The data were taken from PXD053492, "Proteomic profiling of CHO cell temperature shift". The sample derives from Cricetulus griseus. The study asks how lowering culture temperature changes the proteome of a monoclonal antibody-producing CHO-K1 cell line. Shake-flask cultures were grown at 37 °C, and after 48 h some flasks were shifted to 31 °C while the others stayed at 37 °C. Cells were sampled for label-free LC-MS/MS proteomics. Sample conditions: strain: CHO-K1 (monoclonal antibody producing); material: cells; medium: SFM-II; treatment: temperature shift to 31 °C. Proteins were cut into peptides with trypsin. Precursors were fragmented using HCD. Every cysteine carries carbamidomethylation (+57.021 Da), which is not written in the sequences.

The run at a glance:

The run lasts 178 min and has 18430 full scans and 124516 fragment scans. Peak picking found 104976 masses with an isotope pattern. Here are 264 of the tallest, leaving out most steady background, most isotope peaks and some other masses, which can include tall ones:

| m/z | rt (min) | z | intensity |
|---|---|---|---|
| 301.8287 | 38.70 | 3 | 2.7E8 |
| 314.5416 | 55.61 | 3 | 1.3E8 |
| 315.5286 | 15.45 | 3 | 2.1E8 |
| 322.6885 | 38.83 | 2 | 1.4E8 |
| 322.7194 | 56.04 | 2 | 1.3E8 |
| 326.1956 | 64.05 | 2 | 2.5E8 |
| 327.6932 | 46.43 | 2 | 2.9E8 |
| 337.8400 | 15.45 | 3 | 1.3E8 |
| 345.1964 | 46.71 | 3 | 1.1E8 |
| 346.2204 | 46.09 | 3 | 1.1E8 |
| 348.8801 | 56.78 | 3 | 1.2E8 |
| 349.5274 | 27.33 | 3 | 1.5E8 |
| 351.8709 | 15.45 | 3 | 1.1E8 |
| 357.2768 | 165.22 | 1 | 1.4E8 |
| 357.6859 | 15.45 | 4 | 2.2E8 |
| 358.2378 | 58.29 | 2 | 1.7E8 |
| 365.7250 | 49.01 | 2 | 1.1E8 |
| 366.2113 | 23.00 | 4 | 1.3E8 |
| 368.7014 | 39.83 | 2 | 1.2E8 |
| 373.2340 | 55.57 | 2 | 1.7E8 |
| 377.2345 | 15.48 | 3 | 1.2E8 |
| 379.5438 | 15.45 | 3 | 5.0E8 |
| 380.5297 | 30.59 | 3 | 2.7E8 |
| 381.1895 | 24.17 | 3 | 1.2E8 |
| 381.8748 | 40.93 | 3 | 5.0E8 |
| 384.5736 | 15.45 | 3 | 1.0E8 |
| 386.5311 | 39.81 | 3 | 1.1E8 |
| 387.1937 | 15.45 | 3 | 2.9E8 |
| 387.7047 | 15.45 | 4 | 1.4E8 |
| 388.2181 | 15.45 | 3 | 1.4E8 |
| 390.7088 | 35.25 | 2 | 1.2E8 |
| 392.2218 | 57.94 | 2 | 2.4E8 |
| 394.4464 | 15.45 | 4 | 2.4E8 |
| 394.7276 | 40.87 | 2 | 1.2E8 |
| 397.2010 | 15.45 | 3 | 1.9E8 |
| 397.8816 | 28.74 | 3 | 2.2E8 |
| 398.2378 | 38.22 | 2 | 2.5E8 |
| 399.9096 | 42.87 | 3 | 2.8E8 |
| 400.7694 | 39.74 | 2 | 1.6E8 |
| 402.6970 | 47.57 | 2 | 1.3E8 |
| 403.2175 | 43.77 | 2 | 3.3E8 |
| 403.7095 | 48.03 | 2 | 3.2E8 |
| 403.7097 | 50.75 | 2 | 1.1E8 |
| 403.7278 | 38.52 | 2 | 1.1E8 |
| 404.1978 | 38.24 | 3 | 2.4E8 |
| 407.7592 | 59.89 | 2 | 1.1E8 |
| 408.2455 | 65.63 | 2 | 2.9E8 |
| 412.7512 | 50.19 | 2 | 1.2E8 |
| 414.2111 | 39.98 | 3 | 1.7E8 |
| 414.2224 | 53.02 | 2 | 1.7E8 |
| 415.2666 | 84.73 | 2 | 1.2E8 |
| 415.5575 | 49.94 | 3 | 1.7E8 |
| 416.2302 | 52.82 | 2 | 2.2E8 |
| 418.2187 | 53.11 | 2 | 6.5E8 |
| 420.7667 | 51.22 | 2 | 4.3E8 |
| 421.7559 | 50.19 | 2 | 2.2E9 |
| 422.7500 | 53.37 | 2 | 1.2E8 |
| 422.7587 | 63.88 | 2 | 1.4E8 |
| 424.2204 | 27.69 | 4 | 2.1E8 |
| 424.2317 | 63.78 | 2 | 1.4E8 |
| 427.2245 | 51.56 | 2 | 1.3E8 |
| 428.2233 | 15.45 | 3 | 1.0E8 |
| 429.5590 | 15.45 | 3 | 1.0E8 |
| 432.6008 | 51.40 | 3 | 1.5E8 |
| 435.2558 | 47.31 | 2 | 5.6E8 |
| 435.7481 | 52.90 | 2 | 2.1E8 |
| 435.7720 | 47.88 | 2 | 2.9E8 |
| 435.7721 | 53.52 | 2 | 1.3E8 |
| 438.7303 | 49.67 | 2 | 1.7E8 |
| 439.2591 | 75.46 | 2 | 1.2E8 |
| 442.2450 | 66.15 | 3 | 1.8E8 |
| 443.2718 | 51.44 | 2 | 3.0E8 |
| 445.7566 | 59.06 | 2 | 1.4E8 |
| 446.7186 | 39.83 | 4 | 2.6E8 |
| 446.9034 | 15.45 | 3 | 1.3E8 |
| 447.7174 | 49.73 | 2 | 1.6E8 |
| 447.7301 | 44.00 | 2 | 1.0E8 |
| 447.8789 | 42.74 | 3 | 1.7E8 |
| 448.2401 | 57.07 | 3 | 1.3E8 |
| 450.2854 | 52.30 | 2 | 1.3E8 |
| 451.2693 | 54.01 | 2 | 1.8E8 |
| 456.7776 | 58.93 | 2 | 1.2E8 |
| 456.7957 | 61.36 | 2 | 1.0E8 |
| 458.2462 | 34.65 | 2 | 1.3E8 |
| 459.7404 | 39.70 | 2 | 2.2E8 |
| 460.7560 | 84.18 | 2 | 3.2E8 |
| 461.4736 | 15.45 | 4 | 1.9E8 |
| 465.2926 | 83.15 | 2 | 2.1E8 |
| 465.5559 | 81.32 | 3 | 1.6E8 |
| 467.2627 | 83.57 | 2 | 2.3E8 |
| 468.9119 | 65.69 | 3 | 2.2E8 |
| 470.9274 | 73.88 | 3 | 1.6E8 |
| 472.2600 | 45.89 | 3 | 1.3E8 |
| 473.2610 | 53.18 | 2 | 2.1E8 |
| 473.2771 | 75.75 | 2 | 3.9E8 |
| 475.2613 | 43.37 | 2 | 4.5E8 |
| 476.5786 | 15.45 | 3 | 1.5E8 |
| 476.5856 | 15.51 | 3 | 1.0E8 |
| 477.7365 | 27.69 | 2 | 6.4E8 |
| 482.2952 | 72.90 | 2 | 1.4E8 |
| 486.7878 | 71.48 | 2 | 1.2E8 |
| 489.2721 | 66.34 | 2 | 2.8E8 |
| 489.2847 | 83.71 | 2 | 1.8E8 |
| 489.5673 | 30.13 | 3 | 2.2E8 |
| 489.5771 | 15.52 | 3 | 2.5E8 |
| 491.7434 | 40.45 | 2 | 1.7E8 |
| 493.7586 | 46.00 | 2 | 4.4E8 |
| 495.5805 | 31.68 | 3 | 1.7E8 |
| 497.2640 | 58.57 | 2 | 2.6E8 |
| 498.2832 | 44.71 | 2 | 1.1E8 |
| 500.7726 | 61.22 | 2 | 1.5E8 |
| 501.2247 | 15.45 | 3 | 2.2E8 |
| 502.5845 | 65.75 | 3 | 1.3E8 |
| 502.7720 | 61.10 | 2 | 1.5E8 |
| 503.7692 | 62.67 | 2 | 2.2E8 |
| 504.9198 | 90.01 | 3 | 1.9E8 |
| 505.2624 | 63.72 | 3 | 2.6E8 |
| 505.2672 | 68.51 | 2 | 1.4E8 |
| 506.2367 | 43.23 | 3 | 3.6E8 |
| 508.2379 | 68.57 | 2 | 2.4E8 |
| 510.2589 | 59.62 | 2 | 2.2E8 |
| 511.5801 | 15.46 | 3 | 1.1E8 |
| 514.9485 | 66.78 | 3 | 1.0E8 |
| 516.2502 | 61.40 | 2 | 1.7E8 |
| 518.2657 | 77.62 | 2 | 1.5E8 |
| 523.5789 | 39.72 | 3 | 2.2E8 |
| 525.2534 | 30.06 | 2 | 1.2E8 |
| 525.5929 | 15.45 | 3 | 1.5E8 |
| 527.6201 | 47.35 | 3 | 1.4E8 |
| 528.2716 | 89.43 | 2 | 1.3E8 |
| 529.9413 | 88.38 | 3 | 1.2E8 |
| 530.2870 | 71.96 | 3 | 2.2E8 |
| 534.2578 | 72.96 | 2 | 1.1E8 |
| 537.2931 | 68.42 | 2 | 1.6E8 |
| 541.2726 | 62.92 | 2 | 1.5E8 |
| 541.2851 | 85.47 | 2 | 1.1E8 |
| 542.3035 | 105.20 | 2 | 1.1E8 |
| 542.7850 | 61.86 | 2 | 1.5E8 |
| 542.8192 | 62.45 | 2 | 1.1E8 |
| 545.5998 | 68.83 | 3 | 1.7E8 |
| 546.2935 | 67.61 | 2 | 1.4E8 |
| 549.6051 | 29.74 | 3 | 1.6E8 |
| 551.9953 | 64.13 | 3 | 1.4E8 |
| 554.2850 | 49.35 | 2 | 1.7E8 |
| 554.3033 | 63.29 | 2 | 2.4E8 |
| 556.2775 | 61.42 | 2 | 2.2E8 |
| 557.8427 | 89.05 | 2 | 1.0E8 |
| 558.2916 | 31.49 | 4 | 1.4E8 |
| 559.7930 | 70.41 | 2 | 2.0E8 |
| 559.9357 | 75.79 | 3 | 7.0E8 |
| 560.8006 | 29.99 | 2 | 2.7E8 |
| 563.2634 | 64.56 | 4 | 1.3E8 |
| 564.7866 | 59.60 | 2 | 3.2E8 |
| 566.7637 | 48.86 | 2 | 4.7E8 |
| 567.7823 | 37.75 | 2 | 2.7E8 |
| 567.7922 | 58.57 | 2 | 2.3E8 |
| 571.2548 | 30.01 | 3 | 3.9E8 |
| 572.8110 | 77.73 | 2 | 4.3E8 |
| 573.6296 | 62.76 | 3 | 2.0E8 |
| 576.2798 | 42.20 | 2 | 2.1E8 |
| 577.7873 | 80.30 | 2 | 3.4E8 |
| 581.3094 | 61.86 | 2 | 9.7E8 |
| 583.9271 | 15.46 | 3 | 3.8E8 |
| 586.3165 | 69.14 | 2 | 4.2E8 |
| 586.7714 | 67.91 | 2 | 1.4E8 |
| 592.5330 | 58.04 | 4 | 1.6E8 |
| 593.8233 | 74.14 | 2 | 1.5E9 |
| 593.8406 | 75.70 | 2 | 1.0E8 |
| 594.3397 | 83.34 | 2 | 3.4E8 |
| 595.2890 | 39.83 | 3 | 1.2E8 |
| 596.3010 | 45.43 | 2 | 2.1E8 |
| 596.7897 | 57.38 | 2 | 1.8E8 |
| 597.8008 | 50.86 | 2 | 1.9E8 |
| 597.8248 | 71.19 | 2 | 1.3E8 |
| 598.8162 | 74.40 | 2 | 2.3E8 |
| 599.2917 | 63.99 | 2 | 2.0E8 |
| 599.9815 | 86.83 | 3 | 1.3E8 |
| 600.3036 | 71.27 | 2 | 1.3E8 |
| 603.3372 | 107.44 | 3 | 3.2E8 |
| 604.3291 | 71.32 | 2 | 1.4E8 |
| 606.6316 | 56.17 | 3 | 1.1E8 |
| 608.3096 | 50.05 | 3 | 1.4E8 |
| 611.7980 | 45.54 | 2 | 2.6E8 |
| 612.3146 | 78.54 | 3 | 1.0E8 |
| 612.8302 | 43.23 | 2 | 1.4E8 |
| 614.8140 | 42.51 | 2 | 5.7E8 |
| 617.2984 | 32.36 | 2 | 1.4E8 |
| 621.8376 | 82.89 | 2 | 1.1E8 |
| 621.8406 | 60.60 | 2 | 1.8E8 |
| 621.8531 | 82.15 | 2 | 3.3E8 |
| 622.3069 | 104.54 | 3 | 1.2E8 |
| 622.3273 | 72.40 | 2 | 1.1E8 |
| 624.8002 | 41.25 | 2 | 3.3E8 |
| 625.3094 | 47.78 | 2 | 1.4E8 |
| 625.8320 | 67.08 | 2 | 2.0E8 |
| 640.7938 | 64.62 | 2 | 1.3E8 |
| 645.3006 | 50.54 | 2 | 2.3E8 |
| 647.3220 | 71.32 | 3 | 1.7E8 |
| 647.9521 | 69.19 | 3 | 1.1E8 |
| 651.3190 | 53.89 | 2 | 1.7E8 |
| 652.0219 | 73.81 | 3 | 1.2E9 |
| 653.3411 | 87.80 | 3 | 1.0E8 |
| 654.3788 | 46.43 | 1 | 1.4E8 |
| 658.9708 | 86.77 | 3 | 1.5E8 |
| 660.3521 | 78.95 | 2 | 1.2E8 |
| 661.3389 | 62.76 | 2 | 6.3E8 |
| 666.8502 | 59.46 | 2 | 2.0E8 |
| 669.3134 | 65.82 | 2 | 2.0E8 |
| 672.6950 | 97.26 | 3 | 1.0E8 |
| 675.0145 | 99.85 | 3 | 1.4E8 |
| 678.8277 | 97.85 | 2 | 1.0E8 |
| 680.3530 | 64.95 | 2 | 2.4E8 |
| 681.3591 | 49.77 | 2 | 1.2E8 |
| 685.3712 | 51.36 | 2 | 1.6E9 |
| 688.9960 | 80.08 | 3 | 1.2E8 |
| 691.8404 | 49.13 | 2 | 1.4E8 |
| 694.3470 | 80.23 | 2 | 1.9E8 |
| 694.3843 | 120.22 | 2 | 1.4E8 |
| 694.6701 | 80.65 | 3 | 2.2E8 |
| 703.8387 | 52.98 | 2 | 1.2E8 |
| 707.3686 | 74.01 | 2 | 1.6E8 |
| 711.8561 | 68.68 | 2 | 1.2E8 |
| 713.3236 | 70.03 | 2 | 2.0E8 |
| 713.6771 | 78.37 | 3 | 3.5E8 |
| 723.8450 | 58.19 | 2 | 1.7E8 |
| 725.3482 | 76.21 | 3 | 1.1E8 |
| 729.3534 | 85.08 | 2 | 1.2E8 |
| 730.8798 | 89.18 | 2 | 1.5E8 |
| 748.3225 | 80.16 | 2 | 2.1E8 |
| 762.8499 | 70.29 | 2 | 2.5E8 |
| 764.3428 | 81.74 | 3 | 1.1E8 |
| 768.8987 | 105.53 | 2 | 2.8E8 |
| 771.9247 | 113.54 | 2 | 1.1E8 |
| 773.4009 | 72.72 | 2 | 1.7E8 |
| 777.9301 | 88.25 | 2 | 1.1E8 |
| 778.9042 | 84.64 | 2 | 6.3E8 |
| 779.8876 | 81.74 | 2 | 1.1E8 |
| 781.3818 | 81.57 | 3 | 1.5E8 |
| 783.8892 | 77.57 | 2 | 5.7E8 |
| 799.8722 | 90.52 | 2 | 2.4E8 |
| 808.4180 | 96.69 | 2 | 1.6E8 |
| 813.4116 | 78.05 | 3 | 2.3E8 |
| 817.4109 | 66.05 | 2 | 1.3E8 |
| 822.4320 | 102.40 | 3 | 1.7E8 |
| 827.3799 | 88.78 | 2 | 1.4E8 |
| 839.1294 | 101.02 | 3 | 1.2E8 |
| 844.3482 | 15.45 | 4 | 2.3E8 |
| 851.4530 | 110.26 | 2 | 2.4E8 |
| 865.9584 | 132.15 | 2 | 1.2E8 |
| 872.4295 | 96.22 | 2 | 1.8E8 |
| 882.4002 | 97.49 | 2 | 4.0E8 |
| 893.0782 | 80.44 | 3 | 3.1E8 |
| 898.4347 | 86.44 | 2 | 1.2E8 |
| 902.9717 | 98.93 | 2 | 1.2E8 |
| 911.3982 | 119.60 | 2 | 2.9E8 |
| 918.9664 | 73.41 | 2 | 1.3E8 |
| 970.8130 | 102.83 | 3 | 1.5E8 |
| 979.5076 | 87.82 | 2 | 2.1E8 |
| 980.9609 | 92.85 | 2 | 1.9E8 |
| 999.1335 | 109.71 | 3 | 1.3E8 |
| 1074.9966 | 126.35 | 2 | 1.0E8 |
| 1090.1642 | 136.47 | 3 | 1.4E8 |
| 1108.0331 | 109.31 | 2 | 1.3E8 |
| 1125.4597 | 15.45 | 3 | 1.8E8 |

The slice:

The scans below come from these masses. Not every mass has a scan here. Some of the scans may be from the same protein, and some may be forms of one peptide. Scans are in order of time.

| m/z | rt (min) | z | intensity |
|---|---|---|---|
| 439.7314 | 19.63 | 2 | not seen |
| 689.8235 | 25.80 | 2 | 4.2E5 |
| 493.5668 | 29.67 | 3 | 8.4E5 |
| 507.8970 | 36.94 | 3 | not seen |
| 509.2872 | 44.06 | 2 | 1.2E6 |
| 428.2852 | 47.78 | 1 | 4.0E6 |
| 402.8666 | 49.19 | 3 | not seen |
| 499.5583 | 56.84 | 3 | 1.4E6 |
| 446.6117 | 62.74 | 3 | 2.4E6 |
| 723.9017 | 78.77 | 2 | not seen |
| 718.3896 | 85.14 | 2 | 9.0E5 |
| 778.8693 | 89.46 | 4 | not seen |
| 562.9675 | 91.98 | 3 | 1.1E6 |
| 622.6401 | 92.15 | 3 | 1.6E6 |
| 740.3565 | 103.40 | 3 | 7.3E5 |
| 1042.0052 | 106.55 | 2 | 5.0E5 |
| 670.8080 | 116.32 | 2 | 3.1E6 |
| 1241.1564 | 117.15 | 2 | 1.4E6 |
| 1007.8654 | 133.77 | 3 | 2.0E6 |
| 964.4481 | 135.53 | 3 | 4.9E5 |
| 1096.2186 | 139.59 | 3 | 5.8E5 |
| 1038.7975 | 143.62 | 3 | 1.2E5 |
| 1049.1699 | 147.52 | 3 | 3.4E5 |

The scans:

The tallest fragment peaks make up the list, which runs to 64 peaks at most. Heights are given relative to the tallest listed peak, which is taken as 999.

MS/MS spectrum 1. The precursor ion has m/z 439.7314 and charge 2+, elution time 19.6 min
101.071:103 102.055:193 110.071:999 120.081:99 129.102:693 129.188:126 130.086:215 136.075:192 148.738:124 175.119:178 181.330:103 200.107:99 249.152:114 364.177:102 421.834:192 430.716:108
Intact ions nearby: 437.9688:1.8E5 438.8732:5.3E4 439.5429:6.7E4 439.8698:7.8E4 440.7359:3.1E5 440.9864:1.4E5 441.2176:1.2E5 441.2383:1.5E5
Peak assignments: nothing assigned
Candidates: no peptide assigned

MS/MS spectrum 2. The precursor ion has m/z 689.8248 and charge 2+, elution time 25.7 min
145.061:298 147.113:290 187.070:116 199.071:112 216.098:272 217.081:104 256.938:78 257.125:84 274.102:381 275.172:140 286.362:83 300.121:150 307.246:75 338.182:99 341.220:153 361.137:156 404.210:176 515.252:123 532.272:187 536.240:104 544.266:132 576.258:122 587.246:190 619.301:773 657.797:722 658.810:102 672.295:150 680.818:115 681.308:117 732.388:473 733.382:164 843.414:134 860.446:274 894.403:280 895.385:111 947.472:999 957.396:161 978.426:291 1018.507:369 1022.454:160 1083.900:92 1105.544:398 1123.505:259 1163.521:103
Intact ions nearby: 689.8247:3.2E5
Peak assignments:
147.113: y1
275.172: y2
404.210: y3
532.272: y4
619.301: y5
732.388: y6
860.446: y7
947.472: y8
1018.507: y9
1105.544: y10
145.061: b2
274.102: b3
361.137: b4
515.252: y4-NH3
843.414: y7-NH3
544.266: y10-H2O++
680.818: parent-H2O++
681.308: parent-NH3++
187.070: internal GE
199.071: internal ES-H2O
216.098: internal SQ
217.081: internal ES
Candidates:
1. SGESASQLSQEQK - 99%
Another precursor seems to contribute: GAQTQTQEEMTR, 2+, precursor 690.31. Ions: b3 257.125, y7 894.403, y8 1022.454, y9 1123.505

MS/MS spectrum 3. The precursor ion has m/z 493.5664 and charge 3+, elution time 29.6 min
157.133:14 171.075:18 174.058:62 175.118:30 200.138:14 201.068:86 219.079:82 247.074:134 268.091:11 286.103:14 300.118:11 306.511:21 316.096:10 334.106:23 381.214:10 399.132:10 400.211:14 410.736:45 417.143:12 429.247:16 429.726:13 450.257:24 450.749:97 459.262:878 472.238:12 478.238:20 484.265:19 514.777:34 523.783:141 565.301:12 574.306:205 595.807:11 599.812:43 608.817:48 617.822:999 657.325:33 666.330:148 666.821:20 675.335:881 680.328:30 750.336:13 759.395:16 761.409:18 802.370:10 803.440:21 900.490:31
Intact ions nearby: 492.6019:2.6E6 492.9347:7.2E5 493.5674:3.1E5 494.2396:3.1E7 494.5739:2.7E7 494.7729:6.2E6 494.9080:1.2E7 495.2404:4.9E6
Peak assignments:
175.118: y1
803.440: y6
900.490: y7
450.749: y7++
666.330: y12++
219.079: b2
334.106: b3
657.325: y12-H2O++
201.068: b2-H2O
316.096: b3-H2O
417.143: b4-H2O
472.238: parent-CH4SO+++
Candidates:
1. M[Oxidation]ADTGSPGMQRRR - 90%

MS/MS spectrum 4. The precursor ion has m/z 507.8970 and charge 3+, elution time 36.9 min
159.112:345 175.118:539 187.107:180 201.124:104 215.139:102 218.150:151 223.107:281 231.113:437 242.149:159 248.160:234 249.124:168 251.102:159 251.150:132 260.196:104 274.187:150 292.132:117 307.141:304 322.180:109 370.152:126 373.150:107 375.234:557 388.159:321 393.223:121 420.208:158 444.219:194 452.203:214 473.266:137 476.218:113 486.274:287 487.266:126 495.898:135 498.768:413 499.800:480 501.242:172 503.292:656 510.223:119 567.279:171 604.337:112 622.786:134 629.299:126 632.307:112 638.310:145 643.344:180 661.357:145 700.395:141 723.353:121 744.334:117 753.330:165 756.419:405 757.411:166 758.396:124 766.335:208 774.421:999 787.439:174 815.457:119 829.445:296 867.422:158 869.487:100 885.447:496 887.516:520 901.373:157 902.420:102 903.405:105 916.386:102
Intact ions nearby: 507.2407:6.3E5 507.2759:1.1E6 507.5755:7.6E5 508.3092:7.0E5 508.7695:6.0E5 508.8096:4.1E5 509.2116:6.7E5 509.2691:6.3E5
Peak assignments:
307.141: y2
766.335: y7
903.405: y8
452.203: y8++
622.786: y11++
373.150: b3-H2O
249.124: a2
Candidates:
1. EFNQVHGSISDCK with an M+1 precursor - 50%

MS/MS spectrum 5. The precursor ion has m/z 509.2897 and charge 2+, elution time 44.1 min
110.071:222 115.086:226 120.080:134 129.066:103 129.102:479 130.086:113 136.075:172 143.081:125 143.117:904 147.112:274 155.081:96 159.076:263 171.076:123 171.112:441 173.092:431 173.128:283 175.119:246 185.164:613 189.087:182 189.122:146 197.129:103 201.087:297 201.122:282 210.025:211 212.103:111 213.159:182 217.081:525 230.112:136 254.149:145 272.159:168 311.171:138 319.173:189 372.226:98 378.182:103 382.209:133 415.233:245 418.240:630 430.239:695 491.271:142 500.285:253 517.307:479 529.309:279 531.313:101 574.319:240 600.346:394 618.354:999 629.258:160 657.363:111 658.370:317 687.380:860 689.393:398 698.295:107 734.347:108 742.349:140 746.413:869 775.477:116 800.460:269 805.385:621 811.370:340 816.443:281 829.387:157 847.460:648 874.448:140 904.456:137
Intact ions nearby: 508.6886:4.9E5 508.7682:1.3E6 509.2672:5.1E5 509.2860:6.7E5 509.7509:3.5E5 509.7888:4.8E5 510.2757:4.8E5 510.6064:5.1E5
Peak assignments:
175.119: y1
319.173: y3
418.240: y4
517.307: y5
618.354: y6
689.393: y7
746.413: y8
847.460: y9
171.112: b2
272.159: b3
415.233: y9-H2O++
254.149: b3-H2O
311.171: b4-H2O
382.209: b5-H2O
143.117: a2
500.285: parent-H2O++
212.103: internal TGA-H2O
230.112: internal TGA
Candidates:
1. GLTGATVVSGR - 90%
Another precursor seems to contribute: TDLSAVPASR, 2+, precursor 508.77. Ions: b2 217.081, y4 430.239, y5 529.309, y6 600.346, y7 687.380, y8 800.460

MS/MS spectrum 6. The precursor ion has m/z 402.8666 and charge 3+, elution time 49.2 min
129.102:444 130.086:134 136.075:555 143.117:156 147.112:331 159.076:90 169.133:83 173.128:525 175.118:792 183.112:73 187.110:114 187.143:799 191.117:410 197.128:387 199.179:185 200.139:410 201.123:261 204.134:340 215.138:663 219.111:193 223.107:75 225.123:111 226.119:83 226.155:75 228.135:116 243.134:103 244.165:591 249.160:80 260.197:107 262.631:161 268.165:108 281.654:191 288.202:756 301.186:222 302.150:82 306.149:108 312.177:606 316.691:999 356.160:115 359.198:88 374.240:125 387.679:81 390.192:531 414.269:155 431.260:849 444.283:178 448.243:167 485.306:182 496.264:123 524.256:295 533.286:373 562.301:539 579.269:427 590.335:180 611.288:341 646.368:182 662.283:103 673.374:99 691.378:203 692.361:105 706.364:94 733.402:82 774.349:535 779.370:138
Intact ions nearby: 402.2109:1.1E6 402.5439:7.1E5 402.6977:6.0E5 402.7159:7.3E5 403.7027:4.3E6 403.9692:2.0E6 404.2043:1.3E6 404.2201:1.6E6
Peak assignments:
175.118: y1
312.177: y2
524.256: y4
262.631: y4++
611.288: y5
306.149: y5++
774.349: y6
387.679: y6++
219.111: b2
302.150: b3-H2O
191.117: a2
136.075: imm Y
Candidates:
1. FATLYSPDHR - 99%

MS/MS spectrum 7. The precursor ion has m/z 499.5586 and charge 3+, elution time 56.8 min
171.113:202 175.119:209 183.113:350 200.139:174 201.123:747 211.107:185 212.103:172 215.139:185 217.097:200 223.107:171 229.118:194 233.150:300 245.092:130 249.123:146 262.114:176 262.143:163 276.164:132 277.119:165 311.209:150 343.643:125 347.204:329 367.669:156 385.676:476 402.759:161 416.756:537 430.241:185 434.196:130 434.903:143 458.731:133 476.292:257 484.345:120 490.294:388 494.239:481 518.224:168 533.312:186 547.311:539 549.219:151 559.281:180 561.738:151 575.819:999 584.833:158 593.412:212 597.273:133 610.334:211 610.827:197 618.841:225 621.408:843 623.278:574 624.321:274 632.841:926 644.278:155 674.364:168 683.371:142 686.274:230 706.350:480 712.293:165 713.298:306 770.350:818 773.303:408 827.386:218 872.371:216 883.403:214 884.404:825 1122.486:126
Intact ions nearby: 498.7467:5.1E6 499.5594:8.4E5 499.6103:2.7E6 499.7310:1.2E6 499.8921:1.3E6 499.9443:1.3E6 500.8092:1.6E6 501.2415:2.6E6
Peak assignments:
262.143: y2
434.196: y4
549.219: y5
686.274: y6
343.643: y6++
773.303: y7
872.371: y8
518.224: y9++
1122.486: y10
561.738: y10++
262.114: b2
245.092: b2-NH3
706.350: b6-H2O
347.204: a3
Candidates:
1. FNLSYVSHDGDDK - 99%

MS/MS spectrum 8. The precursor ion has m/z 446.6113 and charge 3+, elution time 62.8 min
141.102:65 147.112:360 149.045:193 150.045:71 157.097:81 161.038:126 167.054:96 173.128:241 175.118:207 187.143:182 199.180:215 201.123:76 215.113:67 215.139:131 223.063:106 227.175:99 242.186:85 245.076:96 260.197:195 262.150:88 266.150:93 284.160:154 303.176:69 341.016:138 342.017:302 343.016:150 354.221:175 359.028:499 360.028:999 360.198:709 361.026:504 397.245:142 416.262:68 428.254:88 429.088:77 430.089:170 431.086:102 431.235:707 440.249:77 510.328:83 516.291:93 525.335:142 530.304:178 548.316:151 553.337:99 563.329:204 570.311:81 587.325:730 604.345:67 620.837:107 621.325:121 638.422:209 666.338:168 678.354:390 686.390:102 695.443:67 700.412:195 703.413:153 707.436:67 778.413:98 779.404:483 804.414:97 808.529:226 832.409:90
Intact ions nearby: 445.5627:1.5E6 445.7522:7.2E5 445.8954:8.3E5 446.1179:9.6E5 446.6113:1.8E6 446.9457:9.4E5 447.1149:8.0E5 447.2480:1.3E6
Peak assignments:
175.118: y1
303.176: y3
360.198: y4
431.235: y5
530.304: y6
587.325: y7
700.412: y8
242.186: b2
525.335: b5
638.422: b6
808.529: b8
215.113: y2-NH3
266.150: internal PSV-H2O
284.160: internal PSV
397.245: internal PSVI
510.328: internal PSVII
Candidates:
1. LKPSVIIGVAGAGR - 99%

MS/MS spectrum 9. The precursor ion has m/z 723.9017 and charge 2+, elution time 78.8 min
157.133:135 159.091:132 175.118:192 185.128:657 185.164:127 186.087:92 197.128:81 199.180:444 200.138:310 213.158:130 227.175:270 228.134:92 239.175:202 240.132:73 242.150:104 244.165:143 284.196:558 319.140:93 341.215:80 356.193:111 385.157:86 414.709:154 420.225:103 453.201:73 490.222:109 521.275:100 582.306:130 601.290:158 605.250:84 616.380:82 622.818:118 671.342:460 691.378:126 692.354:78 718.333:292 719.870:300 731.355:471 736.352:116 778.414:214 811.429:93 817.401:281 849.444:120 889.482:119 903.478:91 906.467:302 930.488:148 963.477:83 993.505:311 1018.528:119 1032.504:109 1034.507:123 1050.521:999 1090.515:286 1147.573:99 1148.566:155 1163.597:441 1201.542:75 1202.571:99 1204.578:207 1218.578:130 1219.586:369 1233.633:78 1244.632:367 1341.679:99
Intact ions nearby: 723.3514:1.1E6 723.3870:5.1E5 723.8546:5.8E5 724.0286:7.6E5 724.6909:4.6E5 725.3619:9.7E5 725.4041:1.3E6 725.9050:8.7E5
Peak assignments:
420.225: y3
521.275: y4
691.378: y6
778.414: y7
849.444: y8
906.467: y9
993.505: y10
1050.521: y11
1163.597: y12
582.306: y12++
185.128: b2
284.196: b3
1032.504: y11-H2O
157.133: a2
341.215: internal AVIG
Candidates:
1. IAVIGSGASGLTCIK - 99%
Another precursor seems to contribute: NLQCLVIDEADR, 2+, precursor 723.35. Ions: y1 175.118, b2 228.134, b3 356.193, y4 490.222, y5 605.250, y6 718.333, y7 817.401, y8 930.488, y9 1090.515, y10 1218.578

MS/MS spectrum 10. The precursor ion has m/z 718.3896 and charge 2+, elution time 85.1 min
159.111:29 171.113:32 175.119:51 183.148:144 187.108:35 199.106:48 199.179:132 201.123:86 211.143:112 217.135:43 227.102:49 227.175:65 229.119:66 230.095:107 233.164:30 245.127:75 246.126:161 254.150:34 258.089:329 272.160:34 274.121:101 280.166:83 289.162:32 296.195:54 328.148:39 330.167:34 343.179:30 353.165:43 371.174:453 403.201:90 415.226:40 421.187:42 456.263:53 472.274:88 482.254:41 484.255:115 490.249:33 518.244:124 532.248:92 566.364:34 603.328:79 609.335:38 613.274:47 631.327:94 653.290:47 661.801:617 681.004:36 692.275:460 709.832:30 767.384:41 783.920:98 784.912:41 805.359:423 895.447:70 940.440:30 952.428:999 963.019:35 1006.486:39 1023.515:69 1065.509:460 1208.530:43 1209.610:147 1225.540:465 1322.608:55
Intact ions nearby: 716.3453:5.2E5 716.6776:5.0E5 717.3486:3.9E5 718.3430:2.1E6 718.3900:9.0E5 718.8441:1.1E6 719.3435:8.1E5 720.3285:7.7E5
Peak assignments:
767.384: y7
895.447: y8
1023.515: y9
1209.610: y11
227.175: b2
1006.486: y9-NH3
296.195: b3-H2O
199.179: a2
Candidates:
1. LLSVQQDFTSGLK - 90%
Another precursor seems to contribute: LPCIFICENNR, 2+, precursor 718.34. Ions: y1 175.119, b2 211.143, y2 289.162, b3 371.174, y3 403.201, b4 484.255, y4 532.248, b5 631.327, y5 692.275, y6 805.359, y7 952.428, y8 1065.509, y9 1225.540

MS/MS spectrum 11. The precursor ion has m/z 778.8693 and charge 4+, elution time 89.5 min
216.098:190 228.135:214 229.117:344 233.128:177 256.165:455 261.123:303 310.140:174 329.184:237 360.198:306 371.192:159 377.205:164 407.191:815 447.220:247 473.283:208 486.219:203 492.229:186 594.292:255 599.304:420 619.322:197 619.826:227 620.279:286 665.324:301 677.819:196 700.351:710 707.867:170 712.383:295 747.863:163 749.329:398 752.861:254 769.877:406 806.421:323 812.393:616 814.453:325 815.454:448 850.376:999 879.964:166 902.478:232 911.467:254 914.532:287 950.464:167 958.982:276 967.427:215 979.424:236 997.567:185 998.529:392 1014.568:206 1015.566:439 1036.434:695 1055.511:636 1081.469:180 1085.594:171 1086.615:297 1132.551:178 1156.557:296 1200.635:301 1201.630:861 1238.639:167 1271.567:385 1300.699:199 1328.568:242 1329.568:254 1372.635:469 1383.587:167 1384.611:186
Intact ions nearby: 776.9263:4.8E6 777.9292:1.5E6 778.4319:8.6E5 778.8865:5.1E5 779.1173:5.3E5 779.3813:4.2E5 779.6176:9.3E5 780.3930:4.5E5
Peak assignments:
377.205: y3
492.229: y4
620.279: y5
749.329: y6
850.376: y7
979.424: y8
1036.434: y9
229.117: b2
486.219: b4
599.304: b5
712.383: b6
958.982: b16++
371.192: internal LEQ
Candidates:
1. DLEQLLPHKPQLFQDNCGETEQDTEK - 90%
Another precursor seems to contribute: LAAVDATVNQVLANR, 2+, precursor 777.93. Ions: b3 256.165, y3 360.198, y4 473.283, y7 814.453, y9 1014.568, y11 1200.635

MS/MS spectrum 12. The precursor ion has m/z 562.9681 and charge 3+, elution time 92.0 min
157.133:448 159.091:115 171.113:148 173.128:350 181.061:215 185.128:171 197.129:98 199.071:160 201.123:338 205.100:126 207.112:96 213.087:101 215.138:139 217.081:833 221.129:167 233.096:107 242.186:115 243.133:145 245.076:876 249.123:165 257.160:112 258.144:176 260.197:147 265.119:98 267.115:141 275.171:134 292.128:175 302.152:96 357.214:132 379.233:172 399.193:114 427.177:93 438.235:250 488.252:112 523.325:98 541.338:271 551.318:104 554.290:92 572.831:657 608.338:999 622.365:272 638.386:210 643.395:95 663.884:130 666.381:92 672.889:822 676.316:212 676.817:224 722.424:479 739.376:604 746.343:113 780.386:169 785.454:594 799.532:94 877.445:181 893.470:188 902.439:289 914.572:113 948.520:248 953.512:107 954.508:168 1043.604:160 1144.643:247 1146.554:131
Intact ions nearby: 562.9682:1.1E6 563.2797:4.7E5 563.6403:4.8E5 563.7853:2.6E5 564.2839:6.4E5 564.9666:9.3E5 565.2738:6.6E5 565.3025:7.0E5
Peak assignments:
275.171: y2
438.235: y3
551.318: y4
608.338: y5
739.376: y6
902.439: y7
1146.554: y9
185.128: b2
541.338: b5
638.386: b6
785.454: b7
948.520: b8
257.160: y2-H2O
258.144: y2-NH3
523.325: b5-H2O
157.133: a2
302.152: internal MGL
357.214: internal LKD
488.252: internal KDPF
Candidates:
1. ALLKDPFYMGLYQK - 99%

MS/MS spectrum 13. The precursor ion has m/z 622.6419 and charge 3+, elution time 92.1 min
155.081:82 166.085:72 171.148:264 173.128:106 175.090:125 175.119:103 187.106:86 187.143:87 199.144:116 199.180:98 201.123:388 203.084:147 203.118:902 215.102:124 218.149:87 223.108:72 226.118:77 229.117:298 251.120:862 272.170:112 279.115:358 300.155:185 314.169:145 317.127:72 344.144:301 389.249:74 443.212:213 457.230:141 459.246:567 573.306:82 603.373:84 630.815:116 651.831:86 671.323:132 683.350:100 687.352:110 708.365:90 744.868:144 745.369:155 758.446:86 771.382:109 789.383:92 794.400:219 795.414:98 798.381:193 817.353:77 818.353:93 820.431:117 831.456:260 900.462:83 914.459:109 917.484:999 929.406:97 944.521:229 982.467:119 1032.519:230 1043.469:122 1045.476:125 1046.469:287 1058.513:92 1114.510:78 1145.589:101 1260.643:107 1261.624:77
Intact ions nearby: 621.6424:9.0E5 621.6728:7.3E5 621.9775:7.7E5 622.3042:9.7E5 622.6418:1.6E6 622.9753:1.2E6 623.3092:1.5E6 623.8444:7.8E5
Peak assignments:
389.249: y3
603.373: y5
820.431: y7
917.484: y8
459.246: y8++
1032.519: y9
1145.589: y10
573.306: y10++
1260.643: y11
630.815: y11++
687.352: y12++
744.868: y13++
794.400: y14++
279.115: b2
1046.469: b9
900.462: y8-NH3
251.120: a2
344.144: internal DID
443.212: internal VDID
457.230: internal DIDL
745.369: y13++ M+1
Candidates:
1. FMVDIDLDPGCTLNKK - 99%

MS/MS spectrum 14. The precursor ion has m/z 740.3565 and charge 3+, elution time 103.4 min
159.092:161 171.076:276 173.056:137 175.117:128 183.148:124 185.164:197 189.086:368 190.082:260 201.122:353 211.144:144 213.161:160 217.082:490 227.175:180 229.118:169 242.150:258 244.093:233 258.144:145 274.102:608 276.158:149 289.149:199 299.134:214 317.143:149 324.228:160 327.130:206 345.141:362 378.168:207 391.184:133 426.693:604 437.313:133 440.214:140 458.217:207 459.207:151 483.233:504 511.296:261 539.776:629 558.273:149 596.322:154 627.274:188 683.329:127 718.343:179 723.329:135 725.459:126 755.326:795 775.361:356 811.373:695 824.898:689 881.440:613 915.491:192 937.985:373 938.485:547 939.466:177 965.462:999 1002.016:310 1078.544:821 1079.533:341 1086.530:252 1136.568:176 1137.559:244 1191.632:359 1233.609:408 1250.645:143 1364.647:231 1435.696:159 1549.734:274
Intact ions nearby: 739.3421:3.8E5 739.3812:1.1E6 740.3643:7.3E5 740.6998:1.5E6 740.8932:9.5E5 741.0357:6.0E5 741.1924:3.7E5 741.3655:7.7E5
Peak assignments: nothing assigned
Candidates: no reliable match
Some peaks fit a peptide that may have been co-isolated: TDGALLVNAMFFKPHWDEK, 3+, precursor 740.36. Ions: b2 217.082, b3 274.102, b4 345.141, y3 391.184, y6 811.373, y7 939.466, y8 1086.530, y9 1233.609, y10 1364.647, y12 1549.734

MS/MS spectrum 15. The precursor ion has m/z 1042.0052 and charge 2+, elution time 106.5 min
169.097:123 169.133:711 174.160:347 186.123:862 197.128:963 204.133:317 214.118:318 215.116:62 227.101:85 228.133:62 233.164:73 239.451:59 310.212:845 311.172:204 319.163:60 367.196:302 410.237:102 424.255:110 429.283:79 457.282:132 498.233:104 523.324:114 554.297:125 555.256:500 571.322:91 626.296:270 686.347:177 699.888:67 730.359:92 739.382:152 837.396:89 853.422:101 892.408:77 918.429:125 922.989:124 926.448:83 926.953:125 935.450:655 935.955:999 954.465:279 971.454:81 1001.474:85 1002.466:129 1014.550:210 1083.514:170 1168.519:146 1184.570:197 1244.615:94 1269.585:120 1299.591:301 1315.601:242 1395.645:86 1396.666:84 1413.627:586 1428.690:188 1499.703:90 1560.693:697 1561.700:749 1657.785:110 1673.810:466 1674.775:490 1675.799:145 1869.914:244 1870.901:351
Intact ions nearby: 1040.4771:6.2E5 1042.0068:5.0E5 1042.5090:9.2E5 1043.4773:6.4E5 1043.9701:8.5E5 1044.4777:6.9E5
Peak assignments:
204.133: y2
367.196: y3
498.233: y4
555.256: y5
626.296: y6
739.382: y7
853.422: y8
954.465: y9
1083.514: y10
1184.570: y11
1299.591: y12
1413.627: y13
1560.693: y14
1673.810: y15
837.396: y15++
1869.914: y17
935.450: y17++
214.118: b2
311.172: b3
410.237: b4
523.324: b5
1395.645: y13-H2O
926.448: y17-H2O++
926.953: y17-NH3++
186.123: a2
169.133: internal VP-CO
197.128: internal VP
228.133: internal NL
310.212: internal PVL
457.282: internal PVLF
571.322: internal PVLFN
686.347: internal PVLFND
935.955: y17++ M+1
1561.700: y14 M+1
Candidates:
1. NVPVLFNDTETNLAGMYGK - 99%

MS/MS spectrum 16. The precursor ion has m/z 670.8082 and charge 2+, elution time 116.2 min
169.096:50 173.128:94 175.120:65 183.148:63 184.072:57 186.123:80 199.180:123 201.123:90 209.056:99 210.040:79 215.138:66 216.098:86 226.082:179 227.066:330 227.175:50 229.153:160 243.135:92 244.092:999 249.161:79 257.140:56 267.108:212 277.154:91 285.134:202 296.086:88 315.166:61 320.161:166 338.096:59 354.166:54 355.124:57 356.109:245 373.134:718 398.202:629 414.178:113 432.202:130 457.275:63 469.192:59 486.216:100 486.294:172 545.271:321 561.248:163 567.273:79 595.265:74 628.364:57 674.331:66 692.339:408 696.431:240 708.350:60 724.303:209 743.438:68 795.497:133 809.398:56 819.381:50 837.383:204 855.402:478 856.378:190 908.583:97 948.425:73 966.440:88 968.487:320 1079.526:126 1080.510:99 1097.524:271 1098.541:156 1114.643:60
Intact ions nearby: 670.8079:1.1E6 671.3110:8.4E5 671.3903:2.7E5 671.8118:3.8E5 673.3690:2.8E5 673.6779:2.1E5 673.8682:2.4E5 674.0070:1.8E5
Peak assignments:
398.202: y3
545.271: y4
692.339: y5
855.402: y6
968.487: y7
1097.524: y8
244.092: b2
373.134: b3
486.216: b4
243.135: y2-H2O
674.331: y5-H2O
837.383: y6-H2O
1079.526: y8-H2O
226.082: b2-H2O
227.066: b2-NH3
355.124: b3-H2O
356.109: b3-NH3
469.192: b4-NH3
216.098: a2
249.161: internal LY-CO
257.140: internal FH-CO
267.108: internal HE
277.154: internal LY
285.134: internal FH
414.178: internal FHE
432.202: internal FFH
561.248: internal FFHE
595.265: internal YFFH
Candidates:
1. DQELYFFHEL - 99%

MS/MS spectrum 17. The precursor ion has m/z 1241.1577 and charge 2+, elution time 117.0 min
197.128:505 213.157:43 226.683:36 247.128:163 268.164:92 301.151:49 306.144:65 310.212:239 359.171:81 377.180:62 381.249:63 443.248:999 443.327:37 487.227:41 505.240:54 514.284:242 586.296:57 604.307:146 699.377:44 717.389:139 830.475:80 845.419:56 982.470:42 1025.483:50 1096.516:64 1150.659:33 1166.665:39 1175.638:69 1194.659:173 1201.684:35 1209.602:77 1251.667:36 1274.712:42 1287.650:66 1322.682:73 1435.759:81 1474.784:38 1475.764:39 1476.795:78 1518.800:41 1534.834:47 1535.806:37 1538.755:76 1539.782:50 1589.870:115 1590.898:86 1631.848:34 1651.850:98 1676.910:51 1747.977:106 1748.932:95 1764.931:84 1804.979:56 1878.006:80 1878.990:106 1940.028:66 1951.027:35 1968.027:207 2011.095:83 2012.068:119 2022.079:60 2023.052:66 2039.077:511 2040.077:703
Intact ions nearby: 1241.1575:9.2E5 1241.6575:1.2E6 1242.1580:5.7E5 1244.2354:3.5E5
Peak assignments:
1209.602: y11
1322.682: y12
1435.759: y13
604.307: b5
197.128: b2-CH4SO
586.296: b5-H2O
Candidates:
1. M[Oxidation]LETLRERLLSVQQDFTSGLK with an M+1 precursor - 60%

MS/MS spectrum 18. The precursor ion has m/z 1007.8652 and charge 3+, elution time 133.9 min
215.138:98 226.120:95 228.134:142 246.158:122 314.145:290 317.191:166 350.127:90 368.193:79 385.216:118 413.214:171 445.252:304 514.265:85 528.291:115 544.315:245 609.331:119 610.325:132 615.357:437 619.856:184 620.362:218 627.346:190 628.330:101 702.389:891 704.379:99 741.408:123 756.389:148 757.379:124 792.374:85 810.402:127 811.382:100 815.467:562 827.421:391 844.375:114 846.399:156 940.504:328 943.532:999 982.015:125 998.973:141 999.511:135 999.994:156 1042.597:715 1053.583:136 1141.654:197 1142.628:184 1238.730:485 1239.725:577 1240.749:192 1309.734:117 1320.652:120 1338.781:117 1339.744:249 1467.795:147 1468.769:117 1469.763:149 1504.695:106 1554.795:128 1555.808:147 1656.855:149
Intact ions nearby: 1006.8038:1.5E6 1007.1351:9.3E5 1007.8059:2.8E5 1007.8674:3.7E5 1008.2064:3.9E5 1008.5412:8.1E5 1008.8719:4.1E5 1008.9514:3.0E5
Peak assignments:
246.158: y2
317.191: y3
445.252: y4
544.315: y5
615.357: y6
702.389: y7
815.467: y8
943.532: y9
1042.597: y10
1141.654: y11
1238.730: y12
619.856: y12++
314.145: b3
413.214: b4
514.265: b5
627.346: b6
756.389: b7
827.421: b8
940.504: b9
1053.583: b10
1467.795: b14
1554.795: b15
609.331: b6-H2O
610.325: b6-NH3
810.402: b8-NH3
385.216: a4
215.138: internal TL
228.134: internal VQ
620.362: y12++ M+1
1239.725: y12 M+1
1555.808: b15 M+1
Candidates:
1. AQNVTLEAILQNATSDNPVVQLSAVQAAR - 99%

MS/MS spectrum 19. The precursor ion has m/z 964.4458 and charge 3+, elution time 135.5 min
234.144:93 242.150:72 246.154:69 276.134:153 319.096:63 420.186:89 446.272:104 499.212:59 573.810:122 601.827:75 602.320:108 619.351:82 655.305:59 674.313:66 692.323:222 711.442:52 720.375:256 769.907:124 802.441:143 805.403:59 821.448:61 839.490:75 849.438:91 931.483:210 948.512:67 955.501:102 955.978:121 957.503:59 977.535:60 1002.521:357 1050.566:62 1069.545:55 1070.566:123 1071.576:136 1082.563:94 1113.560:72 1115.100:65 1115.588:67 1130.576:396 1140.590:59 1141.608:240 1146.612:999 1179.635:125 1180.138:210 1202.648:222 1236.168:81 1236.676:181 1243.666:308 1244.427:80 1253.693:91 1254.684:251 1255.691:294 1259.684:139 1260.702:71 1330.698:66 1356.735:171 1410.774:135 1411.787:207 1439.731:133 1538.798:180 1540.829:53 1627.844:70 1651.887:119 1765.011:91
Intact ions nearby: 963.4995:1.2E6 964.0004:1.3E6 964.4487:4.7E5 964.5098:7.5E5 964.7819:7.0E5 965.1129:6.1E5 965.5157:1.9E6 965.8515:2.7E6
Peak assignments:
246.154: y2
619.351: y5
849.438: y7
948.512: y8
1146.612: y10
573.810: y10++
1259.684: y11
1244.427: b10
602.320: y5-NH3
931.483: y8-NH3
1082.563: y18-NH3++
Candidates:
1. ASS[Phospho]PCQEFEQFQIIPTVETPYLAR - 65%
2. AS[Phospho]SPCQEFEQFQIIPTVETPYLAR - 20%
These differ only in where the modification sits.

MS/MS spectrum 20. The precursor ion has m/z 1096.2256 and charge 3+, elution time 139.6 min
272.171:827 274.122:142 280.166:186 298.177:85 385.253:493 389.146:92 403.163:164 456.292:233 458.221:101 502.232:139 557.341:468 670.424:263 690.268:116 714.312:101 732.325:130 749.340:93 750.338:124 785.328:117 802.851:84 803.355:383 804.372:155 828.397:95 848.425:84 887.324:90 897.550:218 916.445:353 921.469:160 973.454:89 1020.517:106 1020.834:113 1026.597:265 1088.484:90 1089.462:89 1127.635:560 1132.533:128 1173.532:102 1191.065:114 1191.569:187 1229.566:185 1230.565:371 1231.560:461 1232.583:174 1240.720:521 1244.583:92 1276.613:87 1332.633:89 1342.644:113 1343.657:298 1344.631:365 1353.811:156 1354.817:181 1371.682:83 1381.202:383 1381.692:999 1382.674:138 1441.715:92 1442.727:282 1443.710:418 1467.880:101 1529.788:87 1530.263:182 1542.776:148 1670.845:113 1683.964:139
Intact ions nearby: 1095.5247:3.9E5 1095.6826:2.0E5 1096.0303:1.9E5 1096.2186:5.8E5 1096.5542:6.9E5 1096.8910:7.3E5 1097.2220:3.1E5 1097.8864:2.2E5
Peak assignments:
272.171: y2
385.253: y3
456.292: y4
557.341: y5
670.424: y6
897.550: y8
1026.597: y9
1127.635: y10
1240.720: y11
1353.811: y12
1442.727: y26++
274.122: b2
403.163: b3
502.232: b4
732.325: b6
803.355: b7
916.445: b8
973.454: b9
1088.484: b10
714.312: b6-H2O
389.146: internal CEV
458.221: internal LTEN
1354.817: y12 M+1
Candidates:
1. LCEVTEAIGDCENLSELILTENLLTALPR - 90%
Another precursor seems to contribute: AGYTEQVVIGMDVAASEFFR, 2+, precursor 1095.52. Ions: b7 749.340, y11 1229.566, y12 1342.644, y13 1441.715

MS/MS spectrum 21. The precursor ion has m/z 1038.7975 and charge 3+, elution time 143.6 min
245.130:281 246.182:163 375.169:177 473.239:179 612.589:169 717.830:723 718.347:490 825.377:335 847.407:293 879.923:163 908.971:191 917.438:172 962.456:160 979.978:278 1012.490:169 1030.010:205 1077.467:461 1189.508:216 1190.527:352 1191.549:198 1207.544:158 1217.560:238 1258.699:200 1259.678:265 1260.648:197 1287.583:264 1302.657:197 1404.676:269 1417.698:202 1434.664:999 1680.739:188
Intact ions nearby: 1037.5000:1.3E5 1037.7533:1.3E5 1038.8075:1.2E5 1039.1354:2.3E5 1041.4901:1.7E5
Peak assignments:
246.182: y2
847.407: y7
1077.467: y9
1190.527: y10
1434.664: y12
717.830: y12++
1217.560: b10
375.169: b3-H2O
473.239: internal PFLD
Candidates:
1. YTQPPTDLWDWFEPFLDDEEDLDVK with an M+1 precursor - 90%

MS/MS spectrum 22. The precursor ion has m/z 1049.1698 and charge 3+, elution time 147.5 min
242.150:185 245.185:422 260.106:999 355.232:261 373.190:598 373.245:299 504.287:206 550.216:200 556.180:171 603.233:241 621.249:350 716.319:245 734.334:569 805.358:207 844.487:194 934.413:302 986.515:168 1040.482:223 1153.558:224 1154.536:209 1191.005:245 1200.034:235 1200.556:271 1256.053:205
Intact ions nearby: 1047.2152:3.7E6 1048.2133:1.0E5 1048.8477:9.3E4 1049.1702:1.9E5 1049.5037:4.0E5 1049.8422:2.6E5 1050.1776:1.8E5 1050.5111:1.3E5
Peak assignments:
245.185: y2
373.245: y3
504.287: y4
550.216: b5
621.249: b6
734.334: b7
805.358: b8
934.413: b9
355.232: y3-H2O
603.233: b6-H2O
716.319: b7-H2O
1200.034: b22-NH3++
1256.053: b23-H2O++
242.150: internal QL
260.106: internal MQ
373.190: internal IMQ
Candidates:
1. TAFDDAIAELDTLNEDSYKDSTLIMQLL - 90%

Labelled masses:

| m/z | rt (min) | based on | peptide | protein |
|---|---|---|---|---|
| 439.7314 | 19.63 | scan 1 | unknown | - |
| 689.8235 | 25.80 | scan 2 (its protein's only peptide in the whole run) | SGESASQLSQEQK | Ppp1r21 (rests on one peptide) |
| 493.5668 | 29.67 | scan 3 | M[Oxidation]ADTGSPGMQRRR | plus-end-directed kinesin ATPase (A0A8C2MVX9) |
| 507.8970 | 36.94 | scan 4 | EFNQVHGSISDCK with an M+1 precursor (uncertain) | plus-end-directed kinesin ATPase (A0A8C2MVX9), if the peptide is right |
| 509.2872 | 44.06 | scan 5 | GLTGATVVSGR | Phldb1 |
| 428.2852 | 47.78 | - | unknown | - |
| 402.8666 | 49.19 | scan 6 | FATLYSPDHR | Endod1 |
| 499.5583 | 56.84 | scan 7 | FNLSYVSHDGDDK | Tars1 |
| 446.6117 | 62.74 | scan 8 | LKPSVIIGVAGAGR | Me2 |
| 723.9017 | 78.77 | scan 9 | IAVIGSGASGLTCIK | Fmo5 |
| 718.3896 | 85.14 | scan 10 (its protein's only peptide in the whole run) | LLSVQQDFTSGLK | Dtnbp1 (rests on one peptide) |
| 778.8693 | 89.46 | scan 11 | DLEQLLPHKPQLFQDNCGETEQDTEK | Endod1 |
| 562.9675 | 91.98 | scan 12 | ALLKDPFYMGLYQK | Me2 |
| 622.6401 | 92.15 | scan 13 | FMVDIDLDPGCTLNKK | Tars1 |
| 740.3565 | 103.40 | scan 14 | unknown | - |
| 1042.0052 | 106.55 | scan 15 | NVPVLFNDTETNLAGMYGK | Golga5 |
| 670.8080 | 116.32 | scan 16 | DQELYFFHEL | Tars1 |
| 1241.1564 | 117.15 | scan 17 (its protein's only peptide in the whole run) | M[Oxidation]LETLRERLLSVQQDFTSGLK with an M+1 precursor (uncertain) | Dtnbp1, if the peptide is right (rests on one peptide) |
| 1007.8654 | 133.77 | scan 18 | AQNVTLEAILQNATSDNPVVQLSAVQAAR | Kpna3 |
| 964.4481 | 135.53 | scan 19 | ASS[Phospho]PCQEFEQFQIIPTVETPYLAR (site uncertain) | plus-end-directed kinesin ATPase (A0A8C2MVX9) |
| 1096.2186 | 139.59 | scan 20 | LCEVTEAIGDCENLSELILTENLLTALPR | Scrib |
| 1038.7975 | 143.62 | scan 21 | YTQPPTDLWDWFEPFLDDEEDLDVK with an M+1 precursor | Prpf38b |
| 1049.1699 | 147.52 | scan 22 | TAFDDAIAELDTLNEDSYKDSTLIMQLL | 14-3-3 protein gamma isoform X2 (A0A3L7HLS7) |

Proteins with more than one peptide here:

- Scans 3 and 19: 2 peptides of plus-end-directed kinesin ATPase (LOC100770947, A0A8C2MVX9). These scans cover residues 1451-1463 and 1659-1682 of its 1818 residues. Scan 4 may belong here too.
- Scans 6 and 11: 2 peptides of Endonuclease domain containing 1 (Endod1, A0A061I7Y2). These scans cover residues 65-74 and 253-278 of its 500 residues.
- Scans 7, 13 and 16: 3 peptides of threonine--tRNA ligase (Tars1, G3HIQ0). These scans cover residues 328-337, 570-582 and 645-660 of its 722 residues.
- Scans 8 and 12: 2 peptides of Malic enzyme (Me2, A0A9J7FCB0). These scans cover residues 293-306 and 466-479 of its 666 residues.